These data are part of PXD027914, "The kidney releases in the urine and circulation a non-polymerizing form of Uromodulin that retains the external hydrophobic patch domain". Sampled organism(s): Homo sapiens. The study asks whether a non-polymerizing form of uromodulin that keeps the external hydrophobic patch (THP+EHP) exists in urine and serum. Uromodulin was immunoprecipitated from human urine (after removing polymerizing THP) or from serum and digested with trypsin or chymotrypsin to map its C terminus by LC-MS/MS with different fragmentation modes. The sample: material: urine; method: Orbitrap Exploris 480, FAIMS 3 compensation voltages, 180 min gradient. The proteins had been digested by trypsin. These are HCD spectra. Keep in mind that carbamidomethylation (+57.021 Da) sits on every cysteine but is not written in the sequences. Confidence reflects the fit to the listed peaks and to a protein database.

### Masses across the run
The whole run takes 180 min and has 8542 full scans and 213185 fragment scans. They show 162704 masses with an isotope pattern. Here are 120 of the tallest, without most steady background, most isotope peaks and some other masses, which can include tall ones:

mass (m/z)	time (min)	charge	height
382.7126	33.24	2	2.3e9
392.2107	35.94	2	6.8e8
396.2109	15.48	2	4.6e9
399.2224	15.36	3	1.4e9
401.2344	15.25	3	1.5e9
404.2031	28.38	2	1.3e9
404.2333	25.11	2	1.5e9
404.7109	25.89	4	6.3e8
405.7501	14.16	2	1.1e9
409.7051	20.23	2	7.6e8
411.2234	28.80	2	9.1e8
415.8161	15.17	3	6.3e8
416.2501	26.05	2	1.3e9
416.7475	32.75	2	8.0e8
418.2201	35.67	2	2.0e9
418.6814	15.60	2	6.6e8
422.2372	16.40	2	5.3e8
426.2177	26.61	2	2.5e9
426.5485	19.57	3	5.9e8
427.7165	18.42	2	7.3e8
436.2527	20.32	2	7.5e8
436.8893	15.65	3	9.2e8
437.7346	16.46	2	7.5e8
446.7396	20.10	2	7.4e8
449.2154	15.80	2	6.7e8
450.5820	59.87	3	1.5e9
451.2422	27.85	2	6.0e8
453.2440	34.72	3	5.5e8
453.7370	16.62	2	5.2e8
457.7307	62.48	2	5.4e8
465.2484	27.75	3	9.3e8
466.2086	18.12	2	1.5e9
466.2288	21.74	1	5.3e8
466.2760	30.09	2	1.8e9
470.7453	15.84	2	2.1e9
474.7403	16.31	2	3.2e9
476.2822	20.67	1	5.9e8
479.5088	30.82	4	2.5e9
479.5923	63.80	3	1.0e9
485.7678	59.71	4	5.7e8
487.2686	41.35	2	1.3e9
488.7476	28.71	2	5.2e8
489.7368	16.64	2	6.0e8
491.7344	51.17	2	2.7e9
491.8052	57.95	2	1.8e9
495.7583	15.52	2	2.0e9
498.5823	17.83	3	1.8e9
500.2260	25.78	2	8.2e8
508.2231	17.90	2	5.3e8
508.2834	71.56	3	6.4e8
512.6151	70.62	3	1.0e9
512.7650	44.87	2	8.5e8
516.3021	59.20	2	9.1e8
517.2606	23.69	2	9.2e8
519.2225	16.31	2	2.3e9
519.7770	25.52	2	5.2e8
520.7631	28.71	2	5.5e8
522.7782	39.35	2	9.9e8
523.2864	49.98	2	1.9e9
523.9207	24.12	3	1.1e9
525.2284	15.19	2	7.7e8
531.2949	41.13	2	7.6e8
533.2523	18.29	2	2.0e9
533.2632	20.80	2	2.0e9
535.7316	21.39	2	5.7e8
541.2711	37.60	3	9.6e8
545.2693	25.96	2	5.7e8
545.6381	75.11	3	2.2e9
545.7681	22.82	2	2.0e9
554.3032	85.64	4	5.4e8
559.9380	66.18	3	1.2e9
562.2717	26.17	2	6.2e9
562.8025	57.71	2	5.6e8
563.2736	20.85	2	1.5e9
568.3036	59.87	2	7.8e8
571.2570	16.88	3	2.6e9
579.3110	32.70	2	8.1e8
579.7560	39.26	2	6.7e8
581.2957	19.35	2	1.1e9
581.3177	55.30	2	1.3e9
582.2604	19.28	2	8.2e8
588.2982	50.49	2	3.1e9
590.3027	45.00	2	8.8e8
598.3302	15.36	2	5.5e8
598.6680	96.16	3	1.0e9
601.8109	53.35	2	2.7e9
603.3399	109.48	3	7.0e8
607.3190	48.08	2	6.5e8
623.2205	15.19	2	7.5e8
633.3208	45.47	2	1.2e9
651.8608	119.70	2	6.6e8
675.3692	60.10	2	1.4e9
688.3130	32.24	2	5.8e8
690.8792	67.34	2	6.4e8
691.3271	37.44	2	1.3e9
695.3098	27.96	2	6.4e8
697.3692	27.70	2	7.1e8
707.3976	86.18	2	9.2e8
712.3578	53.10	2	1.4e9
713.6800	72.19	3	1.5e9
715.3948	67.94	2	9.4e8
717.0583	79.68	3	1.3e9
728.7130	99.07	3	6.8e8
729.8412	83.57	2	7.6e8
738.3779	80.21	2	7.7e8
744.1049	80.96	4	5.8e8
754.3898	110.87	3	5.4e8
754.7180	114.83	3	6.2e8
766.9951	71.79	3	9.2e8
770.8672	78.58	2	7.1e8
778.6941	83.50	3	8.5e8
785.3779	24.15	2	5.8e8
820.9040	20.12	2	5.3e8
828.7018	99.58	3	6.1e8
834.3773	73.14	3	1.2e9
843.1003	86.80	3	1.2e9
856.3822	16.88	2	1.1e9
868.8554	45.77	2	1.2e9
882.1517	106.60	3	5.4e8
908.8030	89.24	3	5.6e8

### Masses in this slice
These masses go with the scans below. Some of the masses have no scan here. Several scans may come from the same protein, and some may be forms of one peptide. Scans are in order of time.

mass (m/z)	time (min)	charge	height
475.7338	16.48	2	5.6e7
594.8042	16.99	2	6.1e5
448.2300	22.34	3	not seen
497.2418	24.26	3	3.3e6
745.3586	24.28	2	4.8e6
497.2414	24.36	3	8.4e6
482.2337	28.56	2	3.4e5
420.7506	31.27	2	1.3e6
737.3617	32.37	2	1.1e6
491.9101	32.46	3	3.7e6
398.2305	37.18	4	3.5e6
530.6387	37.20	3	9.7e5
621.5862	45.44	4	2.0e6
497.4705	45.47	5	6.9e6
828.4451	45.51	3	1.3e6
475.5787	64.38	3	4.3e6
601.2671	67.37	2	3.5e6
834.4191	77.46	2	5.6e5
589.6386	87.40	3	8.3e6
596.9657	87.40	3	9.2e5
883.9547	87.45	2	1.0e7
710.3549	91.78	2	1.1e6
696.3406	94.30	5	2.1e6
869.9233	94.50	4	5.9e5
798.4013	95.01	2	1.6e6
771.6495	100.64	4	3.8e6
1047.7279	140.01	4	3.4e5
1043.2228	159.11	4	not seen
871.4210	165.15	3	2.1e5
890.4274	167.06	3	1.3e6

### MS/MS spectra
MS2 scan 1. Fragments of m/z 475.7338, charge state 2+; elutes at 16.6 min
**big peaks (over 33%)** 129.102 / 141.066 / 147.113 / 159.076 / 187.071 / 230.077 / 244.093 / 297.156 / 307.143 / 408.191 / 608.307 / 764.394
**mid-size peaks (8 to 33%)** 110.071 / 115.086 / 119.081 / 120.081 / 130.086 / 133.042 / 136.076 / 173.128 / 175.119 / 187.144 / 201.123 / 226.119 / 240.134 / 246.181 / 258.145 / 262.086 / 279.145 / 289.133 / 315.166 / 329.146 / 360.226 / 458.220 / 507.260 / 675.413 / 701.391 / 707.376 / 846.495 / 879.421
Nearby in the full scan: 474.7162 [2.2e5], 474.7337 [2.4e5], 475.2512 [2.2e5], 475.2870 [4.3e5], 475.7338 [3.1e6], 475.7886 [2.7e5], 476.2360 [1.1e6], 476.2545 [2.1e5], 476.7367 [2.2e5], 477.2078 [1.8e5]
Interpretation: ADGVTVTCK
Match confidence: 0.99
From: Nectin-2 (NECTIN2, Q92692)
Fragment annotation:
129.102 → y(1)-18
130.086 → y(1)-17
133.042 → imm C(cam)
147.113 → y(1)
159.076 → a(2)
173.128 → int. VT-28
187.071 → b(2)
201.123 → int. VT
240.134 → int. GVT-18
244.093 → b(3)
258.145 → int. GVT
262.086 → int. TC
289.133 → y(2)-18
307.143 → y(2)
408.191 → y(3)
507.260 → y(4)
608.307 → y(5)
707.376 → y(6)
764.394 → y(7)
879.421 → y(8)

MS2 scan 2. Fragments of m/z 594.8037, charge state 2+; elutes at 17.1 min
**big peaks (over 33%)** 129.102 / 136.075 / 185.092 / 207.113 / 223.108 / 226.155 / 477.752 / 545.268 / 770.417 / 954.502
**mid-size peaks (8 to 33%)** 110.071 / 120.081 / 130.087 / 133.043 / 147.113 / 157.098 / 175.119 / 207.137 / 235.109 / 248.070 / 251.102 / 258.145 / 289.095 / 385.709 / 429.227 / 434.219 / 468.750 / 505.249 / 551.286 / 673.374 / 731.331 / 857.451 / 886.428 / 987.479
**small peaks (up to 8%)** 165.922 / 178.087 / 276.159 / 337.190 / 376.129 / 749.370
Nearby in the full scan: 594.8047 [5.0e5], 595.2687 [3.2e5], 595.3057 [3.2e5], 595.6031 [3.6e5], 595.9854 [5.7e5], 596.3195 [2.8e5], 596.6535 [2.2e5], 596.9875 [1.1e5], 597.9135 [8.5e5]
Interpretation: SFPSPKPGSER
Match confidence: 0.99
From: Nectin-2 (NECTIN2, Q92692)
Fragment annotation:
120.081 → imm F
157.098 → int. PS-28
175.119 → y(1)
185.092 → int. PS
207.113 → a(2)
226.155 → int. PK
235.109 → b(2)
337.190 → y(6)^2
385.709 → y(7)^2
429.227 → y(8)^2
434.219 → b(9)-18^2
468.750 → y(9)-18^2
477.752 → y(9)^2
545.268 → y(5)
551.286 → y(10)^2
673.374 → y(6)
770.417 → y(7)
857.451 → y(8)
954.502 → y(9)

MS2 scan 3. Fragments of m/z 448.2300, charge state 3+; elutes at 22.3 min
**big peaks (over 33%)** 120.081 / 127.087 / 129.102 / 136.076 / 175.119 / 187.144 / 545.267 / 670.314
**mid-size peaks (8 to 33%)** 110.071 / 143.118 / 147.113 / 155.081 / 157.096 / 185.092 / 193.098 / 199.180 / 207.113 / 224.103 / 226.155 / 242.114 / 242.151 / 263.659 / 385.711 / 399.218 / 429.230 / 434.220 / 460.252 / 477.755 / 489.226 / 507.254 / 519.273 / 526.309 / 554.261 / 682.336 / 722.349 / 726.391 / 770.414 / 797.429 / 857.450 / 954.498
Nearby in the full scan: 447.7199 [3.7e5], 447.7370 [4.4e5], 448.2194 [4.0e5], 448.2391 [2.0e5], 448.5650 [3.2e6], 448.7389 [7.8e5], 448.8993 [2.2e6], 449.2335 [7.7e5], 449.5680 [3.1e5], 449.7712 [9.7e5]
Against scan 2, this peptide measures about 154.08 Da heavier. The peaks in common include that scan's y(1), y(5), y(7), y(7)^2, y(8), y(8)^2, y(9) and y(9)^2.
Interpretation: GPSFPSPKPGSER
Match confidence: 0.99
From: Nectin-2 (NECTIN2, Q92692)
Fragment annotation:
120.081 → imm F
127.087 → a(2)
155.081 → b(2)
175.119 → y(1)
224.103 → b(3)-18
242.114 → b(3)
385.711 → y(7)^2
429.230 → y(8)^2
477.755 → y(9)^2
545.267 → y(5)
670.314 → b(7)
770.414 → y(7)
857.450 → y(8)
954.498 → y(9)

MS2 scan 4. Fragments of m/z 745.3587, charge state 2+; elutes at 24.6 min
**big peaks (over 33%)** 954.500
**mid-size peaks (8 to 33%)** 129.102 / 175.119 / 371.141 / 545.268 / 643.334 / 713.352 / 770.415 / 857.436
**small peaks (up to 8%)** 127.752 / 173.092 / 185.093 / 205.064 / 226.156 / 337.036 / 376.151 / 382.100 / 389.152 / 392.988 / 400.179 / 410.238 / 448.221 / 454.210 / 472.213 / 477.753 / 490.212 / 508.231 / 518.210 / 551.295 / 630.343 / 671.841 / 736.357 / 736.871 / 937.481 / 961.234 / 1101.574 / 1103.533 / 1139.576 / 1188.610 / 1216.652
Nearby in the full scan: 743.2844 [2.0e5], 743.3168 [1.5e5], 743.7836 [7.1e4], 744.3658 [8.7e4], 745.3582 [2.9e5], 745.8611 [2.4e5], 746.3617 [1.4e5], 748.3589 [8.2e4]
Against scan 3, the neutral mass is about 147.03 Da heavier. Shared peaks include that scan's y(1), y(5), y(7), y(8), y(9) and y(9)^2. Shifted by that mass: scan 3's b(3) to 389.152 (b(4) here).
Interpretation: M[+15.9949]GPSFPSPKPGSER
Match confidence: 0.99
From: Nectin-2 (NECTIN2, Q92692)
Fragment annotation:
175.119 → y(1)
185.093 → int. PS
205.064 → b(2)
226.156 → int. PK
371.141 → b(4)-18
389.152 → b(4)
410.238 → int. PSPK
448.221 → y(4)
477.753 → y(9)^2
518.210 → b(5)-18
545.268 → y(5)
551.295 → y(10)^2
643.334 → y(12)^2
671.841 → y(13)^2
736.357 → prec-18^2
770.415 → y(7)
857.436 → y(8)
937.481 → y(9)-17
954.500 → y(9)
1101.574 → y(10)
1188.610 → y(11)

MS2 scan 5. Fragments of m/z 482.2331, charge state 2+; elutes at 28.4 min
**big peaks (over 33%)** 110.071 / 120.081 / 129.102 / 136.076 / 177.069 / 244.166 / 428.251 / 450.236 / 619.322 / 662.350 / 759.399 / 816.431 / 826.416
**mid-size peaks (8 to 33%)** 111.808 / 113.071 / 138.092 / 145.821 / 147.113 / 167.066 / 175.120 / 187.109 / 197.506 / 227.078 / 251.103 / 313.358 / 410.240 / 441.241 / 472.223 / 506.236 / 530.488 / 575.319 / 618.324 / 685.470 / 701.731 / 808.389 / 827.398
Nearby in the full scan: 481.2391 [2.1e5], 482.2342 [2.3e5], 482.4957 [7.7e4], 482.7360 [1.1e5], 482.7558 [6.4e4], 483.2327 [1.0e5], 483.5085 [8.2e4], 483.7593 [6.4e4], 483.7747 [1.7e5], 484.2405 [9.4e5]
Against scan 4, this peptide measures about 526.25 Da lighter. Shifted by that mass: that scan's y(7) to 244.166 (y(2) here), y(9) to 428.251 (y(4) here), y(10) to 575.319 (y(5) here), y(11) to 662.350 (y(6) here).
Interpretation: M[+15.9949]GPSFPSPK
Match confidence: 0.99
From: Nectin-2 (NECTIN2, Q92692)
Fragment annotation:
120.081 → imm F
129.102 → y(1)-18
147.113 → y(1)
177.069 → a(2)
244.166 → y(2)
410.240 → y(4)-18
428.251 → y(4)
450.236 → prec-64^2
472.223 → b(5)-64
575.319 → y(5)
662.350 → y(6)
759.399 → y(7)
816.431 → y(8)

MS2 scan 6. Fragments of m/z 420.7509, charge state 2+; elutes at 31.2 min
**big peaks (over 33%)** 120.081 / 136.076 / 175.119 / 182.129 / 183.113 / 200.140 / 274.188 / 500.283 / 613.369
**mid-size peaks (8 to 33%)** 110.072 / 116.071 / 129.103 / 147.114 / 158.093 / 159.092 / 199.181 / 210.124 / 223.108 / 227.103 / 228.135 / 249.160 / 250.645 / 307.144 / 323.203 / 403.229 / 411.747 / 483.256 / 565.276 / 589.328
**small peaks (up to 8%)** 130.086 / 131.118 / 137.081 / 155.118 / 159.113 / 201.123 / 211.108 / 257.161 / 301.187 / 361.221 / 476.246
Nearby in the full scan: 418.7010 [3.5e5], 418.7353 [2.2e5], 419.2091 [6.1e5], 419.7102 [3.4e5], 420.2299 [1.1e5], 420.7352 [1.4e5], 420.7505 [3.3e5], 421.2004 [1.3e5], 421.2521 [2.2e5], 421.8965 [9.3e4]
Interpretation: QVLPEVR
Match confidence: 0.99
From: Nectin-2 (NECTIN2, Q92692)
Fragment annotation:
158.093 → y(1)-17
175.119 → y(1)
200.140 → a(2)
210.124 → b(2)-18
211.108 → b(2)-17
227.103 → int. PE
228.135 → b(2)
250.645 → y(4)^2
257.161 → y(2)-17
274.188 → y(2)
403.229 → y(3)
411.747 → prec-18^2
483.256 → y(4)-17
500.283 → y(4)
613.369 → y(5)

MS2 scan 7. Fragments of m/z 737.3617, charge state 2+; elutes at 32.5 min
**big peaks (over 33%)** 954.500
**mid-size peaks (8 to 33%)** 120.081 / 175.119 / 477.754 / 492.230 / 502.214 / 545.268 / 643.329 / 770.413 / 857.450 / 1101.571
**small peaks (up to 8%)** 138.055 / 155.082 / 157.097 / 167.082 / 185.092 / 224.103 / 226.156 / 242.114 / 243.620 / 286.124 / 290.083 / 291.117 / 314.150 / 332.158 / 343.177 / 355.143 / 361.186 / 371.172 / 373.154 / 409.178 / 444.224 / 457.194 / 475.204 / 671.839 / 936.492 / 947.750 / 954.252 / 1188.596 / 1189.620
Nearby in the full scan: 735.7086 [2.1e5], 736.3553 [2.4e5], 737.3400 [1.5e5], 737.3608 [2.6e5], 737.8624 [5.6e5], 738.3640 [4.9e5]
Relative to scan 4, the neutral mass is about 15.99 Da lighter. The peaks in common include scan 4's y(7), y(8), y(9), y(9)^2, y(10), y(11), y(12)^2 and y(13)^2. Moved by the same mass: that scan's b(4) to 373.154.
Interpretation: MGPSFPSPKPGSER
Match confidence: 0.99
From: Nectin-2 (NECTIN2, Q92692)
Fragment annotation:
120.081 → imm F
155.082 → int. GP
157.097 → int. PS-28
167.082 → int. PS-18
175.119 → y(1)
185.092 → int. PS
224.103 → int. GPS-18
226.156 → int. PK
242.114 → int. GPS
286.124 → b(3)
314.150 → int. PSF-18
332.158 → int. PSF
355.143 → b(4)-18
373.154 → b(4)
477.754 → y(9)^2
502.214 → b(5)-18
545.268 → y(5)
643.329 → y(12)^2
671.839 → y(13)^2
770.413 → y(7)
857.450 → y(8)
936.492 → y(9)-18
954.500 → y(9)
1101.571 → y(10)
1188.596 → y(11)

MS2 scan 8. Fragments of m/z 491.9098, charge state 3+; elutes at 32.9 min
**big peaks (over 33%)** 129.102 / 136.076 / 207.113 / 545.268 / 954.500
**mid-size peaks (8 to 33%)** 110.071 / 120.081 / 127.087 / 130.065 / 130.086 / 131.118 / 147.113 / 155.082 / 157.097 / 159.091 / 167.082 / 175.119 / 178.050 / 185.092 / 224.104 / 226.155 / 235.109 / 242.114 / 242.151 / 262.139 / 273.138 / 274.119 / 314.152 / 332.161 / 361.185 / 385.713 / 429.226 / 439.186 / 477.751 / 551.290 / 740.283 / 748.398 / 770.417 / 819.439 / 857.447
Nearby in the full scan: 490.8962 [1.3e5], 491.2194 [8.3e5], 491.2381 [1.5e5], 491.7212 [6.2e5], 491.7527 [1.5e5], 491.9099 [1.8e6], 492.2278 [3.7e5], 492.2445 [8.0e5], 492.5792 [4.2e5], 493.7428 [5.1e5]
The same neutral mass as scan 7, in a different charge state and at about the same time. Shared peaks include scan 7's y(1), y(5), y(7), y(8), y(9) and y(9)^2.
Interpretation: MGPSFPSPKPGSER
Match confidence: 0.90
From: Nectin-2 (NECTIN2, Q92692)
Fragment annotation:
120.081 → imm F
175.119 → y(1)
224.104 → int. GPS-18
242.114 → int. GPS
273.138 → y(5)^2
314.152 → int. PSF-18
332.161 → int. PSF
385.713 → y(7)^2
429.226 → y(8)^2
477.751 → y(9)^2
545.268 → y(5)
551.290 → y(10)^2
770.417 → y(7)
857.447 → y(8)
954.500 → y(9)

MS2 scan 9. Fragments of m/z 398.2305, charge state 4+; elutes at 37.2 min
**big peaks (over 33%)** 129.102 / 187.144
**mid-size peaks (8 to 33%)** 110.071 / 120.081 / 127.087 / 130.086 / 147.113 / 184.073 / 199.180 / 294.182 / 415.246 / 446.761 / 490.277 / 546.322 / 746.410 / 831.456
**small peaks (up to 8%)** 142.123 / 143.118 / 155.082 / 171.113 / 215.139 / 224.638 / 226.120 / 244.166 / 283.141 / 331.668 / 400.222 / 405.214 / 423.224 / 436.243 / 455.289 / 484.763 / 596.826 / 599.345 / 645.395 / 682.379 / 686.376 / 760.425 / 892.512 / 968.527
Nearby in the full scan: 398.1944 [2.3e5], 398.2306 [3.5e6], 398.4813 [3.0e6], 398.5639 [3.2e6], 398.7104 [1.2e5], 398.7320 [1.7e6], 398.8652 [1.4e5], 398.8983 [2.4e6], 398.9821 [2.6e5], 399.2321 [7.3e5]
Interpretation: ILGPQLHADVGDKVK
Match confidence: 0.99
From: Ceruloplasmin (CP, P00450)
Fragment annotation:
110.071 → imm H
129.102 → y(1)-18
130.086 → y(1)-17
147.113 → y(1)
199.180 → a(2)
283.141 → int. GPQ
400.222 → int. VGDK
436.243 → y(12)^3
484.763 → y(9)^2
546.322 → y(5)
596.826 → y(11)-17^2
645.395 → y(6)
682.379 → y(13)^2
760.425 → y(7)
831.456 → y(8)
968.527 → y(9)

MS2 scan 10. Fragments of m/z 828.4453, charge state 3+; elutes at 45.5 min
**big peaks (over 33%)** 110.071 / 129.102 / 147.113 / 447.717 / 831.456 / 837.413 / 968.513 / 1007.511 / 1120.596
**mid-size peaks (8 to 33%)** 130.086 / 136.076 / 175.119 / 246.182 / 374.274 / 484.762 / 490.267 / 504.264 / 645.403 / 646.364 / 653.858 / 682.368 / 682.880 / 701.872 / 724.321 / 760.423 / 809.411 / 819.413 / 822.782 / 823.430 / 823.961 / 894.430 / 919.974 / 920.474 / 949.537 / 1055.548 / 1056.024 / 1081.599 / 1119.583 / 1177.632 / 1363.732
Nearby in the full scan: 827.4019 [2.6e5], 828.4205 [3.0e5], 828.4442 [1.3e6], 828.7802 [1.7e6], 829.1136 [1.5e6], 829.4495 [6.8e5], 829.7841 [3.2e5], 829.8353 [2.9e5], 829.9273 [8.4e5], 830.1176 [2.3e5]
Compared with scan 9, this peptide measures about 893.42 Da heavier. The peaks in common include scan 9's y(1), y(6), y(7), y(8), y(9), y(9)^2 and y(13)^2.
Interpretation: KAEEEHLGILGPQLHADVGDKVK
Match confidence: 0.99
From: Ceruloplasmin (CP, P00450)
Fragment annotation:
110.071 → imm H
129.102 → y(1)-18
130.086 → y(1)-17
147.113 → y(1)
246.182 → y(2)
374.274 → y(3)
447.717 → b(8)^2
484.762 → y(9)^2
504.264 → b(9)^2
645.403 → y(6)
653.858 → y(12)^2
682.368 → y(13)^2
701.872 → b(13)^2
724.321 → b(6)
760.423 → y(7)
809.411 → a(7)
819.413 → b(7)-18
822.782 → prec-17^3
823.961 → y(16)^2
831.456 → y(8)
837.413 → b(7)
894.430 → b(8)
919.974 → b(17)^2
920.474 → b(17)^2 13C
968.513 → y(9)
1007.511 → b(9)
1055.548 → b(20)^2
1081.599 → y(10)
1119.583 → b(21)^2
1120.596 → b(10)
1177.632 → b(11)
1363.732 → y(13)

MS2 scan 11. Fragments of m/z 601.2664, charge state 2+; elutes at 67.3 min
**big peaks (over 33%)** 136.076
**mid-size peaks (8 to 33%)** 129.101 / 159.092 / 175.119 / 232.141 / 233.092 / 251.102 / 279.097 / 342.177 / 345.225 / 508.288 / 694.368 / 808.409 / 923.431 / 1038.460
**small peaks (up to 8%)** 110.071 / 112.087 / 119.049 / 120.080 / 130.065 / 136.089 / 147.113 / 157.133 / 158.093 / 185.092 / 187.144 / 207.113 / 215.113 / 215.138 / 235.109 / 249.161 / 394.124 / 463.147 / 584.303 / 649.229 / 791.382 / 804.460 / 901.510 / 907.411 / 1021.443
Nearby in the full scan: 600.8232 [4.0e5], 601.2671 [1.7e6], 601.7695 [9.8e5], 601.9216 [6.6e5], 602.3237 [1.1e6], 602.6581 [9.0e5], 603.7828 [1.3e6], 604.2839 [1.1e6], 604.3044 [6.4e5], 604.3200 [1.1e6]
Interpretation: YDDNWYLGR
Match confidence: 0.99
From: Nectin-2 (NECTIN2, Q92692)
Fragment annotation:
112.087 → imm R-17
136.076 → imm Y
158.093 → y(1)-17
159.092 → imm W
175.119 → y(1)
215.113 → y(2)-17
232.141 → y(2)
251.102 → a(2)
279.097 → b(2)
345.225 → y(3)
394.124 → b(3)
508.288 → y(4)
694.368 → y(5)
791.382 → y(6)-17
808.409 → y(6)
923.431 → y(7)
1021.443 → y(8)-17
1038.460 → y(8)

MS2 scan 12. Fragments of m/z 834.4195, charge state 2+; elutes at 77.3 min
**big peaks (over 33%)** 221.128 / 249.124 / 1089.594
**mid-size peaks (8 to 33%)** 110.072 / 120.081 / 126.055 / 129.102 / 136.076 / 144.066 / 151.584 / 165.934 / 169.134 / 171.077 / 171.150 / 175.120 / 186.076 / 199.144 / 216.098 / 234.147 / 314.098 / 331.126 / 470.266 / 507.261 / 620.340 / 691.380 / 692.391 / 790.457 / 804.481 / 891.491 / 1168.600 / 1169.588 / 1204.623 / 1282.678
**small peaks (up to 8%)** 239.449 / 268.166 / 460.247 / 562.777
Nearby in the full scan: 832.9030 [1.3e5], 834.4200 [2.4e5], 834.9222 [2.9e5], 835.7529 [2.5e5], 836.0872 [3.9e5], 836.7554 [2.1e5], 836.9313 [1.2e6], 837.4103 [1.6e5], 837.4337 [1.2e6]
Interpretation: TFSQDPTTVALCISK
Match confidence: 0.99
From: Nectin-2 (NECTIN2, Q92692)
Fragment annotation:
120.081 → imm F
129.102 → y(1)-18
216.098 → int. SQ
221.128 → a(2)
234.147 → y(2)
249.124 → b(2)
331.126 → int. SQD
507.261 → y(4)
620.340 → y(5)
691.380 → y(6)
790.457 → y(7)
891.491 → y(8)
1089.594 → y(10)
1204.623 → y(11)

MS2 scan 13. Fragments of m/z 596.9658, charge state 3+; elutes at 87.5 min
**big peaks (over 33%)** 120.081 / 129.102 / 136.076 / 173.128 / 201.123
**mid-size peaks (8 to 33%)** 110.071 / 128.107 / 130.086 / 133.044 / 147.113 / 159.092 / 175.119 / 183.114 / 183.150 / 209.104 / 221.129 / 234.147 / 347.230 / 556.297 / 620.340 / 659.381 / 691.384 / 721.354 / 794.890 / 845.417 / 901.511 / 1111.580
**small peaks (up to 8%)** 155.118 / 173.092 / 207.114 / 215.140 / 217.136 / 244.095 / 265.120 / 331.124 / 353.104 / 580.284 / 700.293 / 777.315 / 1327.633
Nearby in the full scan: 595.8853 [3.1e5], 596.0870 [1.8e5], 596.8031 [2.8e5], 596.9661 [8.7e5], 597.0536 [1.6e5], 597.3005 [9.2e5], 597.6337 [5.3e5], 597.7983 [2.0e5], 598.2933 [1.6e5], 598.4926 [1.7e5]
Against scan 12, this peptide measures about 121.05 Da heavier. The peaks in common include that scan's y(2), y(5) and y(6).
Interpretation: VTFSQDPTTVALCISK, carrying a sodium ion in place of a proton (+21.982 Da) at an undetermined site
Match confidence: 0.90
From: Nectin-2 (NECTIN2, Q92692)
Fragment annotation:
120.081 → imm F
129.102 → y(1)-18
130.086 → y(1)-17
133.044 → imm C(cam)
147.113 → y(1)
173.128 → a(2)
183.114 → b(2)-18
201.123 → b(2)
234.147 → y(2)
347.230 → y(3)
620.340 → y(5)
691.384 → y(6)
700.293 → b(6)
721.354 → y(13)^2
794.890 → y(14)^2
845.417 → y(15)^2

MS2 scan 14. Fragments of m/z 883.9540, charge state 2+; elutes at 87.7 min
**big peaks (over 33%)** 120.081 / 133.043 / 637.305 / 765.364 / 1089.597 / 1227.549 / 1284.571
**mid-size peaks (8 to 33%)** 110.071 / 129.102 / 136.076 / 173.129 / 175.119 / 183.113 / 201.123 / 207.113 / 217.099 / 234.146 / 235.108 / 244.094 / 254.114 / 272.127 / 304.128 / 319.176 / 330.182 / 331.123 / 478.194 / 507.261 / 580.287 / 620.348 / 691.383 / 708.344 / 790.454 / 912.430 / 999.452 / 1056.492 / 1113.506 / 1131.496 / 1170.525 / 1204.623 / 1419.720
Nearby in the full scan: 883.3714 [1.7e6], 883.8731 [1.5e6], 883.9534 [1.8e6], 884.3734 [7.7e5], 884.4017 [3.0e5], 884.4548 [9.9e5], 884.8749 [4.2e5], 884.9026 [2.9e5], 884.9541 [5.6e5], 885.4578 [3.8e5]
Relative to scan 13, the neutral mass is about 21.98 Da lighter. Recurring here: scan 13's b(2), y(2), y(5) and y(6).
Interpretation: VTFSQDPTTVALCISK
Match confidence: 0.99
From: Nectin-2 (NECTIN2, Q92692)
Fragment annotation:
120.081 → imm F
129.102 → y(1)-18
133.043 → imm C(cam)
173.129 → a(2)
183.113 → b(2)-18
201.123 → b(2)
234.146 → y(2)
330.182 → b(3)-18
478.194 → int. FSQD
507.261 → y(4)
620.348 → y(5)
691.383 → y(6)
790.454 → y(7)
1089.597 → y(10)
1204.623 → y(11)
1419.720 → y(13)
Probably co-isolated: FSSCGGGGGSFGAGGGFGSR (2+, m/z 883.37): y(1) 175.119, b(2) 235.108, y(3) 319.176, y(6) 580.287, y(7) 637.305, y(8) 708.344, y(9) 765.364, y(10) 912.430, y(12) 1056.492, y(13) 1113.506, y(14) 1170.525, y(15) 1227.549, y(16) 1284.571

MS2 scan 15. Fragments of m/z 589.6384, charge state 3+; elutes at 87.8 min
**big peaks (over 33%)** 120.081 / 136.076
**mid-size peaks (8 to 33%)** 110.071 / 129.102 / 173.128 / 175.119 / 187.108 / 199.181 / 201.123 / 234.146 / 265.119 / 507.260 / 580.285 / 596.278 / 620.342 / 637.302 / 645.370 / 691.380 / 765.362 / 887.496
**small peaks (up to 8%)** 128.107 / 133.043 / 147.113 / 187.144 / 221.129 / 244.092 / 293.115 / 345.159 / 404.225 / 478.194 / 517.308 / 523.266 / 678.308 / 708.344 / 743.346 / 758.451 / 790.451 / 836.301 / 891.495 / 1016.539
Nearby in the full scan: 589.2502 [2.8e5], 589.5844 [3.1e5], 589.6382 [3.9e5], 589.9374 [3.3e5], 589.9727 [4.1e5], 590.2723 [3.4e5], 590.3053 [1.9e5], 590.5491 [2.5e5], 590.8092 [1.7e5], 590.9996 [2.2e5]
The same neutral mass as scan 14, at another charge and at about the same time. The peaks in common include that scan's b(2), y(2), y(4), y(5), y(6) and y(7).
Interpretation: VTFSQDPTTVALCISK
Match confidence: 0.99
From: Nectin-2 (NECTIN2, Q92692)
Fragment annotation:
120.081 → imm F
129.102 → y(1)-18
133.043 → imm C(cam)
147.113 → y(1)
173.128 → a(2)
201.123 → b(2)
234.146 → y(2)
244.092 → int. QD
345.159 → int. ALC
478.194 → int. FSQD
507.260 → y(4)
620.342 → y(5)
678.308 → b(6)
691.380 → y(6)
790.451 → y(7)
891.495 → y(8)
Probably co-isolated: FSSCGGGGGSFGAGGGFGSR (3+, m/z 589.25): y(1) 175.119, y(5) 523.266, y(6) 580.285, y(7) 637.302, y(8) 708.344, y(9) 765.362

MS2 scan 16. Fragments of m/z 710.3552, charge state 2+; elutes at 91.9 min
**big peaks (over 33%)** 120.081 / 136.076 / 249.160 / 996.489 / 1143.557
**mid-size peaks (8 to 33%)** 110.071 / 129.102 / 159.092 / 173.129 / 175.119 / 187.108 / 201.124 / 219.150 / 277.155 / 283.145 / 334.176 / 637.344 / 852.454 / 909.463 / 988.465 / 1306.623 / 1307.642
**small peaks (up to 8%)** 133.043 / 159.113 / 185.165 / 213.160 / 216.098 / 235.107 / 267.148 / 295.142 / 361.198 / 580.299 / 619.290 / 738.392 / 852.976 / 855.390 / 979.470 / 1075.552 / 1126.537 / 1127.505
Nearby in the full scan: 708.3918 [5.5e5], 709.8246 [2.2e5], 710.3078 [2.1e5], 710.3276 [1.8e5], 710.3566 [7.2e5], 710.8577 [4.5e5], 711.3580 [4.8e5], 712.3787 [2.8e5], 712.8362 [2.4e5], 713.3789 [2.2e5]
Interpretation: IYFSGNTYLWR
Match confidence: 0.99
From: Ceruloplasmin (CP, P00450)
Fragment annotation:
120.081 → imm F
136.076 → imm Y
159.092 → imm W
175.119 → y(1)
216.098 → int. NT
235.107 → int. FS
249.160 → a(2)
277.155 → b(2)
361.198 → y(2)
637.344 → y(4)
738.392 → y(5)
909.463 → y(7)
979.470 → y(8)-17
996.489 → y(8)
1126.537 → y(9)-17
1143.557 → y(9)
1306.623 → y(10)

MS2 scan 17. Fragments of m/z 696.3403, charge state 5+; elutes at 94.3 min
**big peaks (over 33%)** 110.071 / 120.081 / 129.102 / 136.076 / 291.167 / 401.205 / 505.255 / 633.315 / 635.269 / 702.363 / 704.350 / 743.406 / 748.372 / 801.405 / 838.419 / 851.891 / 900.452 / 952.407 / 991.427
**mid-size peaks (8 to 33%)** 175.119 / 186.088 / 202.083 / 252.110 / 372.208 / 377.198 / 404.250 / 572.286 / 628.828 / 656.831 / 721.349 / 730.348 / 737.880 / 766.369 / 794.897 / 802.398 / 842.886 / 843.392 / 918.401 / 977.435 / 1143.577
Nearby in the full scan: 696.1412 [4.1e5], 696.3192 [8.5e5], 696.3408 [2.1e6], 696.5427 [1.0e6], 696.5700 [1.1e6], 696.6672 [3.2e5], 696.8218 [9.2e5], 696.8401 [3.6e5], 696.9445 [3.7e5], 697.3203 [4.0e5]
Interpretation: EWEKELHHLQEQN[+0.9840]VSNAFLDKGEFYIGSK picked at isotope +1
Match confidence: 0.75
Alternative assignments: EWEKELHHLQEQ[+0.9840]NVSNAFLDKGEFYIGSK picked at isotope +1 (prob. 0.10)
From: Ceruloplasmin (CP, P00450)
Fragment annotation, taking the likeliest candidate:
110.071 → imm H
120.081 → imm F
129.102 → y(1)-18
136.076 → imm Y
186.088 → int. NA
202.083 → int. SN
291.167 → y(3)
404.250 → y(4)
572.286 → y(10)^2
628.828 → y(11)^2
656.831 → b(10)-18^2
702.363 → y(12)^2
721.349 → b(11)-18^2
730.348 → b(11)^2
737.880 → y(13)^2
794.897 → y(14)^2
838.419 → y(15)^2
842.886 → b(13)-18^2
843.392 → b(13)-17^2
851.891 → b(13)^2
900.452 → y(8)
1143.577 → y(10)

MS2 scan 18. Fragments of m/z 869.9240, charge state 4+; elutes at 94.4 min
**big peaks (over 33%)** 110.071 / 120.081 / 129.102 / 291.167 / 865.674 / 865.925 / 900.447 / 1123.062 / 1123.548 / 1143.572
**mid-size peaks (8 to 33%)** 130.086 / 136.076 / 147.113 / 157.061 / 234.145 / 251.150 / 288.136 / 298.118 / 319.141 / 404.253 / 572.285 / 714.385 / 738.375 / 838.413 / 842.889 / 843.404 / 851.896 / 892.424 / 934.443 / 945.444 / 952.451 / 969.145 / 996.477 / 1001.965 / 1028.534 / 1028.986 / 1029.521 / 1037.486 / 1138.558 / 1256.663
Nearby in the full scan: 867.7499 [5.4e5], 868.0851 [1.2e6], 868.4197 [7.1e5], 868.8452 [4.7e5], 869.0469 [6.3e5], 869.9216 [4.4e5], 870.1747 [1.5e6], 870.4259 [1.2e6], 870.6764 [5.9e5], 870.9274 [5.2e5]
Interpretation: EWEKELHHLQEQN[+0.9840]VSNAFLDKGEFYIGSK
Match confidence: 0.65
Alternative assignments: EWEKELHHLQ[+0.9840]EQNVSNAFLDKGEFYIGSK (prob. 0.15); EWEKELHHLQEQ[+0.9840]NVSNAFLDKGEFYIGSK (prob. 0.15)
The peaks do not settle the modification site.
From: Ceruloplasmin (CP, P00450)
Fragment annotation, taking the likeliest candidate:
110.071 → imm H
120.081 → imm F
129.102 → y(1)-18
130.086 → y(1)-17
136.076 → imm Y
147.113 → y(1)
234.145 → y(2)
251.150 → int. LH
288.136 → a(2)
291.167 → y(3)
298.118 → b(2)-18
404.253 → y(4)
572.285 → y(10)^2
714.385 → y(6)
838.413 → y(15)^2
842.889 → b(13)-18^2
851.896 → b(13)^2
865.674 → prec-17^4
865.925 → prec-17^4 13C
892.424 → b(14)-18^2
900.447 → y(8)
934.443 → b(7)-18
952.451 → b(7)
1001.965 → b(16)^2
1028.534 → y(9)
1028.986 → b(17)-17^2
1037.486 → b(17)^2
1143.572 → y(10)
1256.663 → y(11)

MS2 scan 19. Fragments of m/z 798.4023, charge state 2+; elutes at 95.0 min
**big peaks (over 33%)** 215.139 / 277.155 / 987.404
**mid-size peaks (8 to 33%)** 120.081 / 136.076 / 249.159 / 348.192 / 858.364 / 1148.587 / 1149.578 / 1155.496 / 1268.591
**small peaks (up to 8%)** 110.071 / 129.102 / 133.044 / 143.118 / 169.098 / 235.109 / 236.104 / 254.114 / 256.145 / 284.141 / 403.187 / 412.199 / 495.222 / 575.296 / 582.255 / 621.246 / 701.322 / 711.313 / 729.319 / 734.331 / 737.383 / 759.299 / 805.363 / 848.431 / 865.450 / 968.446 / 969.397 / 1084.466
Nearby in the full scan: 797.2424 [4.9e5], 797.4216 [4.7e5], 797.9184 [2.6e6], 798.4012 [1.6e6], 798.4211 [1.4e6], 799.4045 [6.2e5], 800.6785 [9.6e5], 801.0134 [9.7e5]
Interpretation: VEHESFEEPALIPV
Match confidence: 0.99
From: Nectin-2 (NECTIN2, Q92692)
Fragment annotation:
110.071 → imm H
120.081 → imm F
169.098 → int. PA
215.139 → y(2)
235.109 → int. SF
495.222 → b(4)
582.255 → b(5)
701.322 → a(6)
711.313 → b(6)-18
729.319 → b(6)
858.364 → b(7)
969.397 → b(8)-18
987.404 → b(8)
1084.466 → b(9)
1155.496 → b(10)
1268.591 → b(11)

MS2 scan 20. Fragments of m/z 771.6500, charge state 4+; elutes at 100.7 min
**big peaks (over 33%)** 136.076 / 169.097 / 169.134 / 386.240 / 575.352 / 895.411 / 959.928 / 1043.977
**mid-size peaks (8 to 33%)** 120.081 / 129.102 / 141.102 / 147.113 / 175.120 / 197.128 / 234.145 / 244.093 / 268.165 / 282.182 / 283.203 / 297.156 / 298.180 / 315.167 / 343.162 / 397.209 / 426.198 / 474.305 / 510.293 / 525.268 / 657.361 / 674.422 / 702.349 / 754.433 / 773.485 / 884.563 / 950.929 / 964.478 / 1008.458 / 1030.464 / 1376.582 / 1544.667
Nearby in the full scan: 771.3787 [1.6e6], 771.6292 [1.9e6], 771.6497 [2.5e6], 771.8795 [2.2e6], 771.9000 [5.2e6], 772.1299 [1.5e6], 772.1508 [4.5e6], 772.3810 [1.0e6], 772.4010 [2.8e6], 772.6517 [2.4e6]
Interpretation: ADGVTVTCKVEHESFEEPALIPVTLSVR
Match confidence: 0.90
From: Nectin-2 (NECTIN2, Q92692)
Fragment annotation:
120.081 → imm F
141.102 → int. PA-28
169.097 → int. PA
169.134 → int. PV-28
175.120 → y(1)
197.128 → int. PV
244.093 → b(3)
282.182 → int. PAL
298.180 → int. PVT
315.167 → a(4)
343.162 → b(4)
386.240 → y(7)^2
426.198 → b(5)-18
474.305 → y(4)
525.268 → b(6)-18
575.352 → y(5)
674.422 → y(6)
884.563 → y(8)
895.411 → b(16)^2
950.929 → b(17)-18^2
959.928 → b(17)^2
1008.458 → b(18)^2
1043.977 → b(19)^2

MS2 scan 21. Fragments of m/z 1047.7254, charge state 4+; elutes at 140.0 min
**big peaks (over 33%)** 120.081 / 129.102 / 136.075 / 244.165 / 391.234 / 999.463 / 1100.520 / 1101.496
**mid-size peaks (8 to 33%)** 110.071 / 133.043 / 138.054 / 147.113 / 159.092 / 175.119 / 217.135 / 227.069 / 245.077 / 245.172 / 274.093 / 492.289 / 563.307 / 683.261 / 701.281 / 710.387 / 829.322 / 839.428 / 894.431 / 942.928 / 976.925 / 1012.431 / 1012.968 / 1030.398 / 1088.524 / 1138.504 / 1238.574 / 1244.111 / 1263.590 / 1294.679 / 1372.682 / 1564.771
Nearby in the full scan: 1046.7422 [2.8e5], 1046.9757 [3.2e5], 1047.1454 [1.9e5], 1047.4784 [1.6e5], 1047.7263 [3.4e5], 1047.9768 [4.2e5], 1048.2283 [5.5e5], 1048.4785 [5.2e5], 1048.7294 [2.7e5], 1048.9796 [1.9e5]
Interpretation: QSTGQDTEAELQDATLALHGLTVEDEGN[+0.9840]YTCEFATFPK
Match confidence: 0.30
Alternative assignments: Q[+0.9840]STGQDTEAELQDATLALHGLTVEDEGNYTCEFATFPK (prob. 0.10); QSTGQDTEAELQ[+0.9840]DATLALHGLTVEDEGNYTCEFATFPK (prob. 0.10); QSTGQ[+0.9840]DTEAELQDATLALHGLTVEDEGNYTCEFATFPK (prob. 0.05); another sequence or form (prob. 0.45)
From: Nectin-2 (NECTIN2, Q92692), if the peptide is right
Fragment annotation, taking the likeliest candidate:
110.071 → imm H
120.081 → imm F
129.102 → y(1)-18
133.043 → imm C(cam)
136.075 → imm Y
147.113 → y(1)
227.069 → int. ED-18
244.165 → y(2)
245.077 → int. ED
391.234 → y(3)
492.289 → y(4)
701.281 → b(7)-17
710.387 → y(6)
829.322 → b(8)-18
839.428 → y(7)
999.463 → y(8)
1030.398 → b(10)-17
1100.520 → y(9)
1263.590 → y(10)

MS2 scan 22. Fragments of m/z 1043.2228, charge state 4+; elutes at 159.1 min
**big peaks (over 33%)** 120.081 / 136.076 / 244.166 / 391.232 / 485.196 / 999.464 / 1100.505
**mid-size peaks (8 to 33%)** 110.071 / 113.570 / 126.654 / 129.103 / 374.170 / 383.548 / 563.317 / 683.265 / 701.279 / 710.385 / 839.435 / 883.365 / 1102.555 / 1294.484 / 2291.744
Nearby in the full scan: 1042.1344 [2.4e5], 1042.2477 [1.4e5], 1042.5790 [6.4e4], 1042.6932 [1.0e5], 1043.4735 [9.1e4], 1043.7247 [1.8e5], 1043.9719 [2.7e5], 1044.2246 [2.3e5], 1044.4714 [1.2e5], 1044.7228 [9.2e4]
Interpretation: [-17.0265]-QSTGQDTEAELQDATLALHGLTVEDEGNYTCEFATFPK
Match confidence: 0.60
Alternative assignments: another sequence or form (prob. 0.40)
From: Nectin-2 (NECTIN2, Q92692), if the peptide is right
Fragment annotation:
110.071 → imm H
120.081 → imm F
129.103 → y(1)-18
136.076 → imm Y
244.166 → y(2)
391.232 → y(3)
485.196 → b(5)
563.317 → y(5)
683.265 → b(7)-18
701.279 → b(7)
710.385 → y(6)
839.435 → y(7)
999.464 → y(8)
1100.505 → y(9)

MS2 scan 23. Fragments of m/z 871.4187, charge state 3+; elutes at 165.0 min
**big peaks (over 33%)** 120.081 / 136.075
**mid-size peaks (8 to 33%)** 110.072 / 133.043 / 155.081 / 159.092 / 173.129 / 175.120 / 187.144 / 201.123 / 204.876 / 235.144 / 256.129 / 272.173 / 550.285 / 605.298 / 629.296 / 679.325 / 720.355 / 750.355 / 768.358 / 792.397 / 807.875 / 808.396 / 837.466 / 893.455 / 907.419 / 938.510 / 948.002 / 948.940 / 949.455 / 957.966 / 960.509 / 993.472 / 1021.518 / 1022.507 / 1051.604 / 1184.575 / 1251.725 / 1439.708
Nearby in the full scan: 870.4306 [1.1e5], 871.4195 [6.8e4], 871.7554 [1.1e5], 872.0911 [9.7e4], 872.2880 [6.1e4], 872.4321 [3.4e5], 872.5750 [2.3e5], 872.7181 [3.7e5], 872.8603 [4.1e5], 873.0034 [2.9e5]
Interpretation: VYSSDVFDIFPGTYQTLEMFPR
Match confidence: 0.90
From: Ceruloplasmin (CP, P00450)
Fragment annotation:
120.081 → imm F
136.075 → imm Y
155.081 → int. PG
175.120 → y(1)
235.144 → a(2)
256.129 → int. PGT
272.173 → y(2)
550.285 → y(4)
679.325 → y(5)
720.355 → y(12)^2
893.455 → y(7)
1021.518 → y(8)
1022.507 → y(17)-17^2
1184.575 → y(9)
1439.708 → y(12)

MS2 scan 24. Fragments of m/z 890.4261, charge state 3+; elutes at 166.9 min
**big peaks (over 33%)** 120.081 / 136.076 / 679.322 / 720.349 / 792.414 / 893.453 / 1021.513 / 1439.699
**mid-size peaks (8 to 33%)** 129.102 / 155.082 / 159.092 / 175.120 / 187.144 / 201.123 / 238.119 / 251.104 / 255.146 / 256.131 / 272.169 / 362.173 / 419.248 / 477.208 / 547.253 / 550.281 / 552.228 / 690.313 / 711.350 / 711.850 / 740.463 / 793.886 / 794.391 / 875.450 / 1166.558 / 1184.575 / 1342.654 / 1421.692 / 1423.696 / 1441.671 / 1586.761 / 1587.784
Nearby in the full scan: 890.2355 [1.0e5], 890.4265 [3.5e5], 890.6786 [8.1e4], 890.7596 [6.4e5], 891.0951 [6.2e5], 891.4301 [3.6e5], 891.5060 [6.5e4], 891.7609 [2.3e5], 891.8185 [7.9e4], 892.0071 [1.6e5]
Against scan 23, the neutral mass is about 57.02 Da heavier. Recurring here: that scan's y(2), y(4), y(5), y(7), y(8), y(9), y(12) and y(12)^2.
Interpretation: GVYSSDVFDIFPGTYQTLEMFPR
Match confidence: 0.99
From: Ceruloplasmin (CP, P00450)
Fragment annotation:
120.081 → imm F
129.102 → a(2)
136.076 → imm Y
155.082 → int. PG
175.120 → y(1)
238.119 → int. PGT-18
251.104 → int. YS
255.146 → y(2)-17
256.131 → int. PGT
272.169 → y(2)
362.173 → int. DVF
547.253 → int. PGTYQ
550.281 → y(4)
679.322 → y(5)
690.313 → b(7)-18
711.350 → y(12)-18^2
711.850 → y(12)-18^2 13C
720.349 → y(12)^2
792.414 → y(6)
793.886 → y(13)^2
794.391 → y(13)^2 13C
875.450 → y(7)-18
893.453 → y(7)
1021.513 → y(8)
1166.558 → y(9)-18
1184.575 → y(9)
1342.654 → y(11)
1421.692 → y(12)-18
1439.699 → y(12)
1586.761 → y(13)

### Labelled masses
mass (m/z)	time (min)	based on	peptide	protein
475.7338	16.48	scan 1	ADGVTVTCK	NECTIN2
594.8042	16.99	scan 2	SFPSPKPGSER	NECTIN2
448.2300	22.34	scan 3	GPSFPSPKPGSER	NECTIN2
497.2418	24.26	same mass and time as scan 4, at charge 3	M[+15.9949]GPSFPSPKPGSER	NECTIN2
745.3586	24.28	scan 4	M[+15.9949]GPSFPSPKPGSER	NECTIN2
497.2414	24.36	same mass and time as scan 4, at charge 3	M[+15.9949]GPSFPSPKPGSER	NECTIN2
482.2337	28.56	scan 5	M[+15.9949]GPSFPSPK	NECTIN2
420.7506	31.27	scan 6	QVLPEVR	NECTIN2
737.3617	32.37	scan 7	MGPSFPSPKPGSER	NECTIN2
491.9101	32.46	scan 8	MGPSFPSPKPGSER	NECTIN2
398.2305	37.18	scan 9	ILGPQLHADVGDKVK	CP
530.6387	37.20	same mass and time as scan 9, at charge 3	ILGPQLHADVGDKVK	CP
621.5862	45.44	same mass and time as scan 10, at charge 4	KAEEEHLGILGPQLHADVGDKVK	CP
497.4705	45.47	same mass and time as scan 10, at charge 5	KAEEEHLGILGPQLHADVGDKVK	CP
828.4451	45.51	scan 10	KAEEEHLGILGPQLHADVGDKVK	CP
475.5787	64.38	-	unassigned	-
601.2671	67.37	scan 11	YDDNWYLGR	NECTIN2
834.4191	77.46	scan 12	TFSQDPTTVALCISK	NECTIN2
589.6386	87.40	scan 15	VTFSQDPTTVALCISK	NECTIN2
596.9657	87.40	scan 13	VTFSQDPTTVALCISK with a sodium ion in place of a proton (+21.982 Da); the site is not settled	NECTIN2
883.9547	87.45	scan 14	VTFSQDPTTVALCISK	NECTIN2
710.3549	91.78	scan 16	IYFSGNTYLWR	CP
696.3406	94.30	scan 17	EWEKELHHLQEQN[+0.9840]VSNAFLDKGEFYIGSK picked at isotope +1 (uncertain)	CP
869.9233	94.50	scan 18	EWEKELHHLQEQN[+0.9840]VSNAFLDKGEFYIGSK (site uncertain)	CP
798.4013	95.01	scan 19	VEHESFEEPALIPV	NECTIN2
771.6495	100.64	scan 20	ADGVTVTCKVEHESFEEPALIPVTLSVR	NECTIN2
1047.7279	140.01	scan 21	QSTGQDTEAELQDATLALHGLTVEDEGN[+0.9840]YTCEFATFPK (only a guess)	NECTIN2, if the peptide is right
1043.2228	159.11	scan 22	[-17.0265]-QSTGQDTEAELQDATLALHGLTVEDEGNYTCEFATFPK (uncertain)	NECTIN2, if the peptide is right
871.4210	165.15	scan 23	VYSSDVFDIFPGTYQTLEMFPR	CP
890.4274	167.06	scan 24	GVYSSDVFDIFPGTYQTLEMFPR	CP

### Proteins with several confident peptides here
- Scans 1, 2, 3, 4, 5, 6, 7, 8, 11, 12, 13, 14, 15, 19 and 20: 11 peptides of Nectin-2 (NECTIN2, Q92692). These scans cover residues 37-43, 89-102, 171-186, 231-258 and 268-276 of its 538 residues. Scans 21 and 22 may belong here too.
- Scans 9, 10, 16, 17, 18, 23 and 24: 6 peptides of Ceruloplasmin (CP, P00450). These scans cover residues 658-668, 750-778, 799-821 and 1009-1031 of its 1065 residues.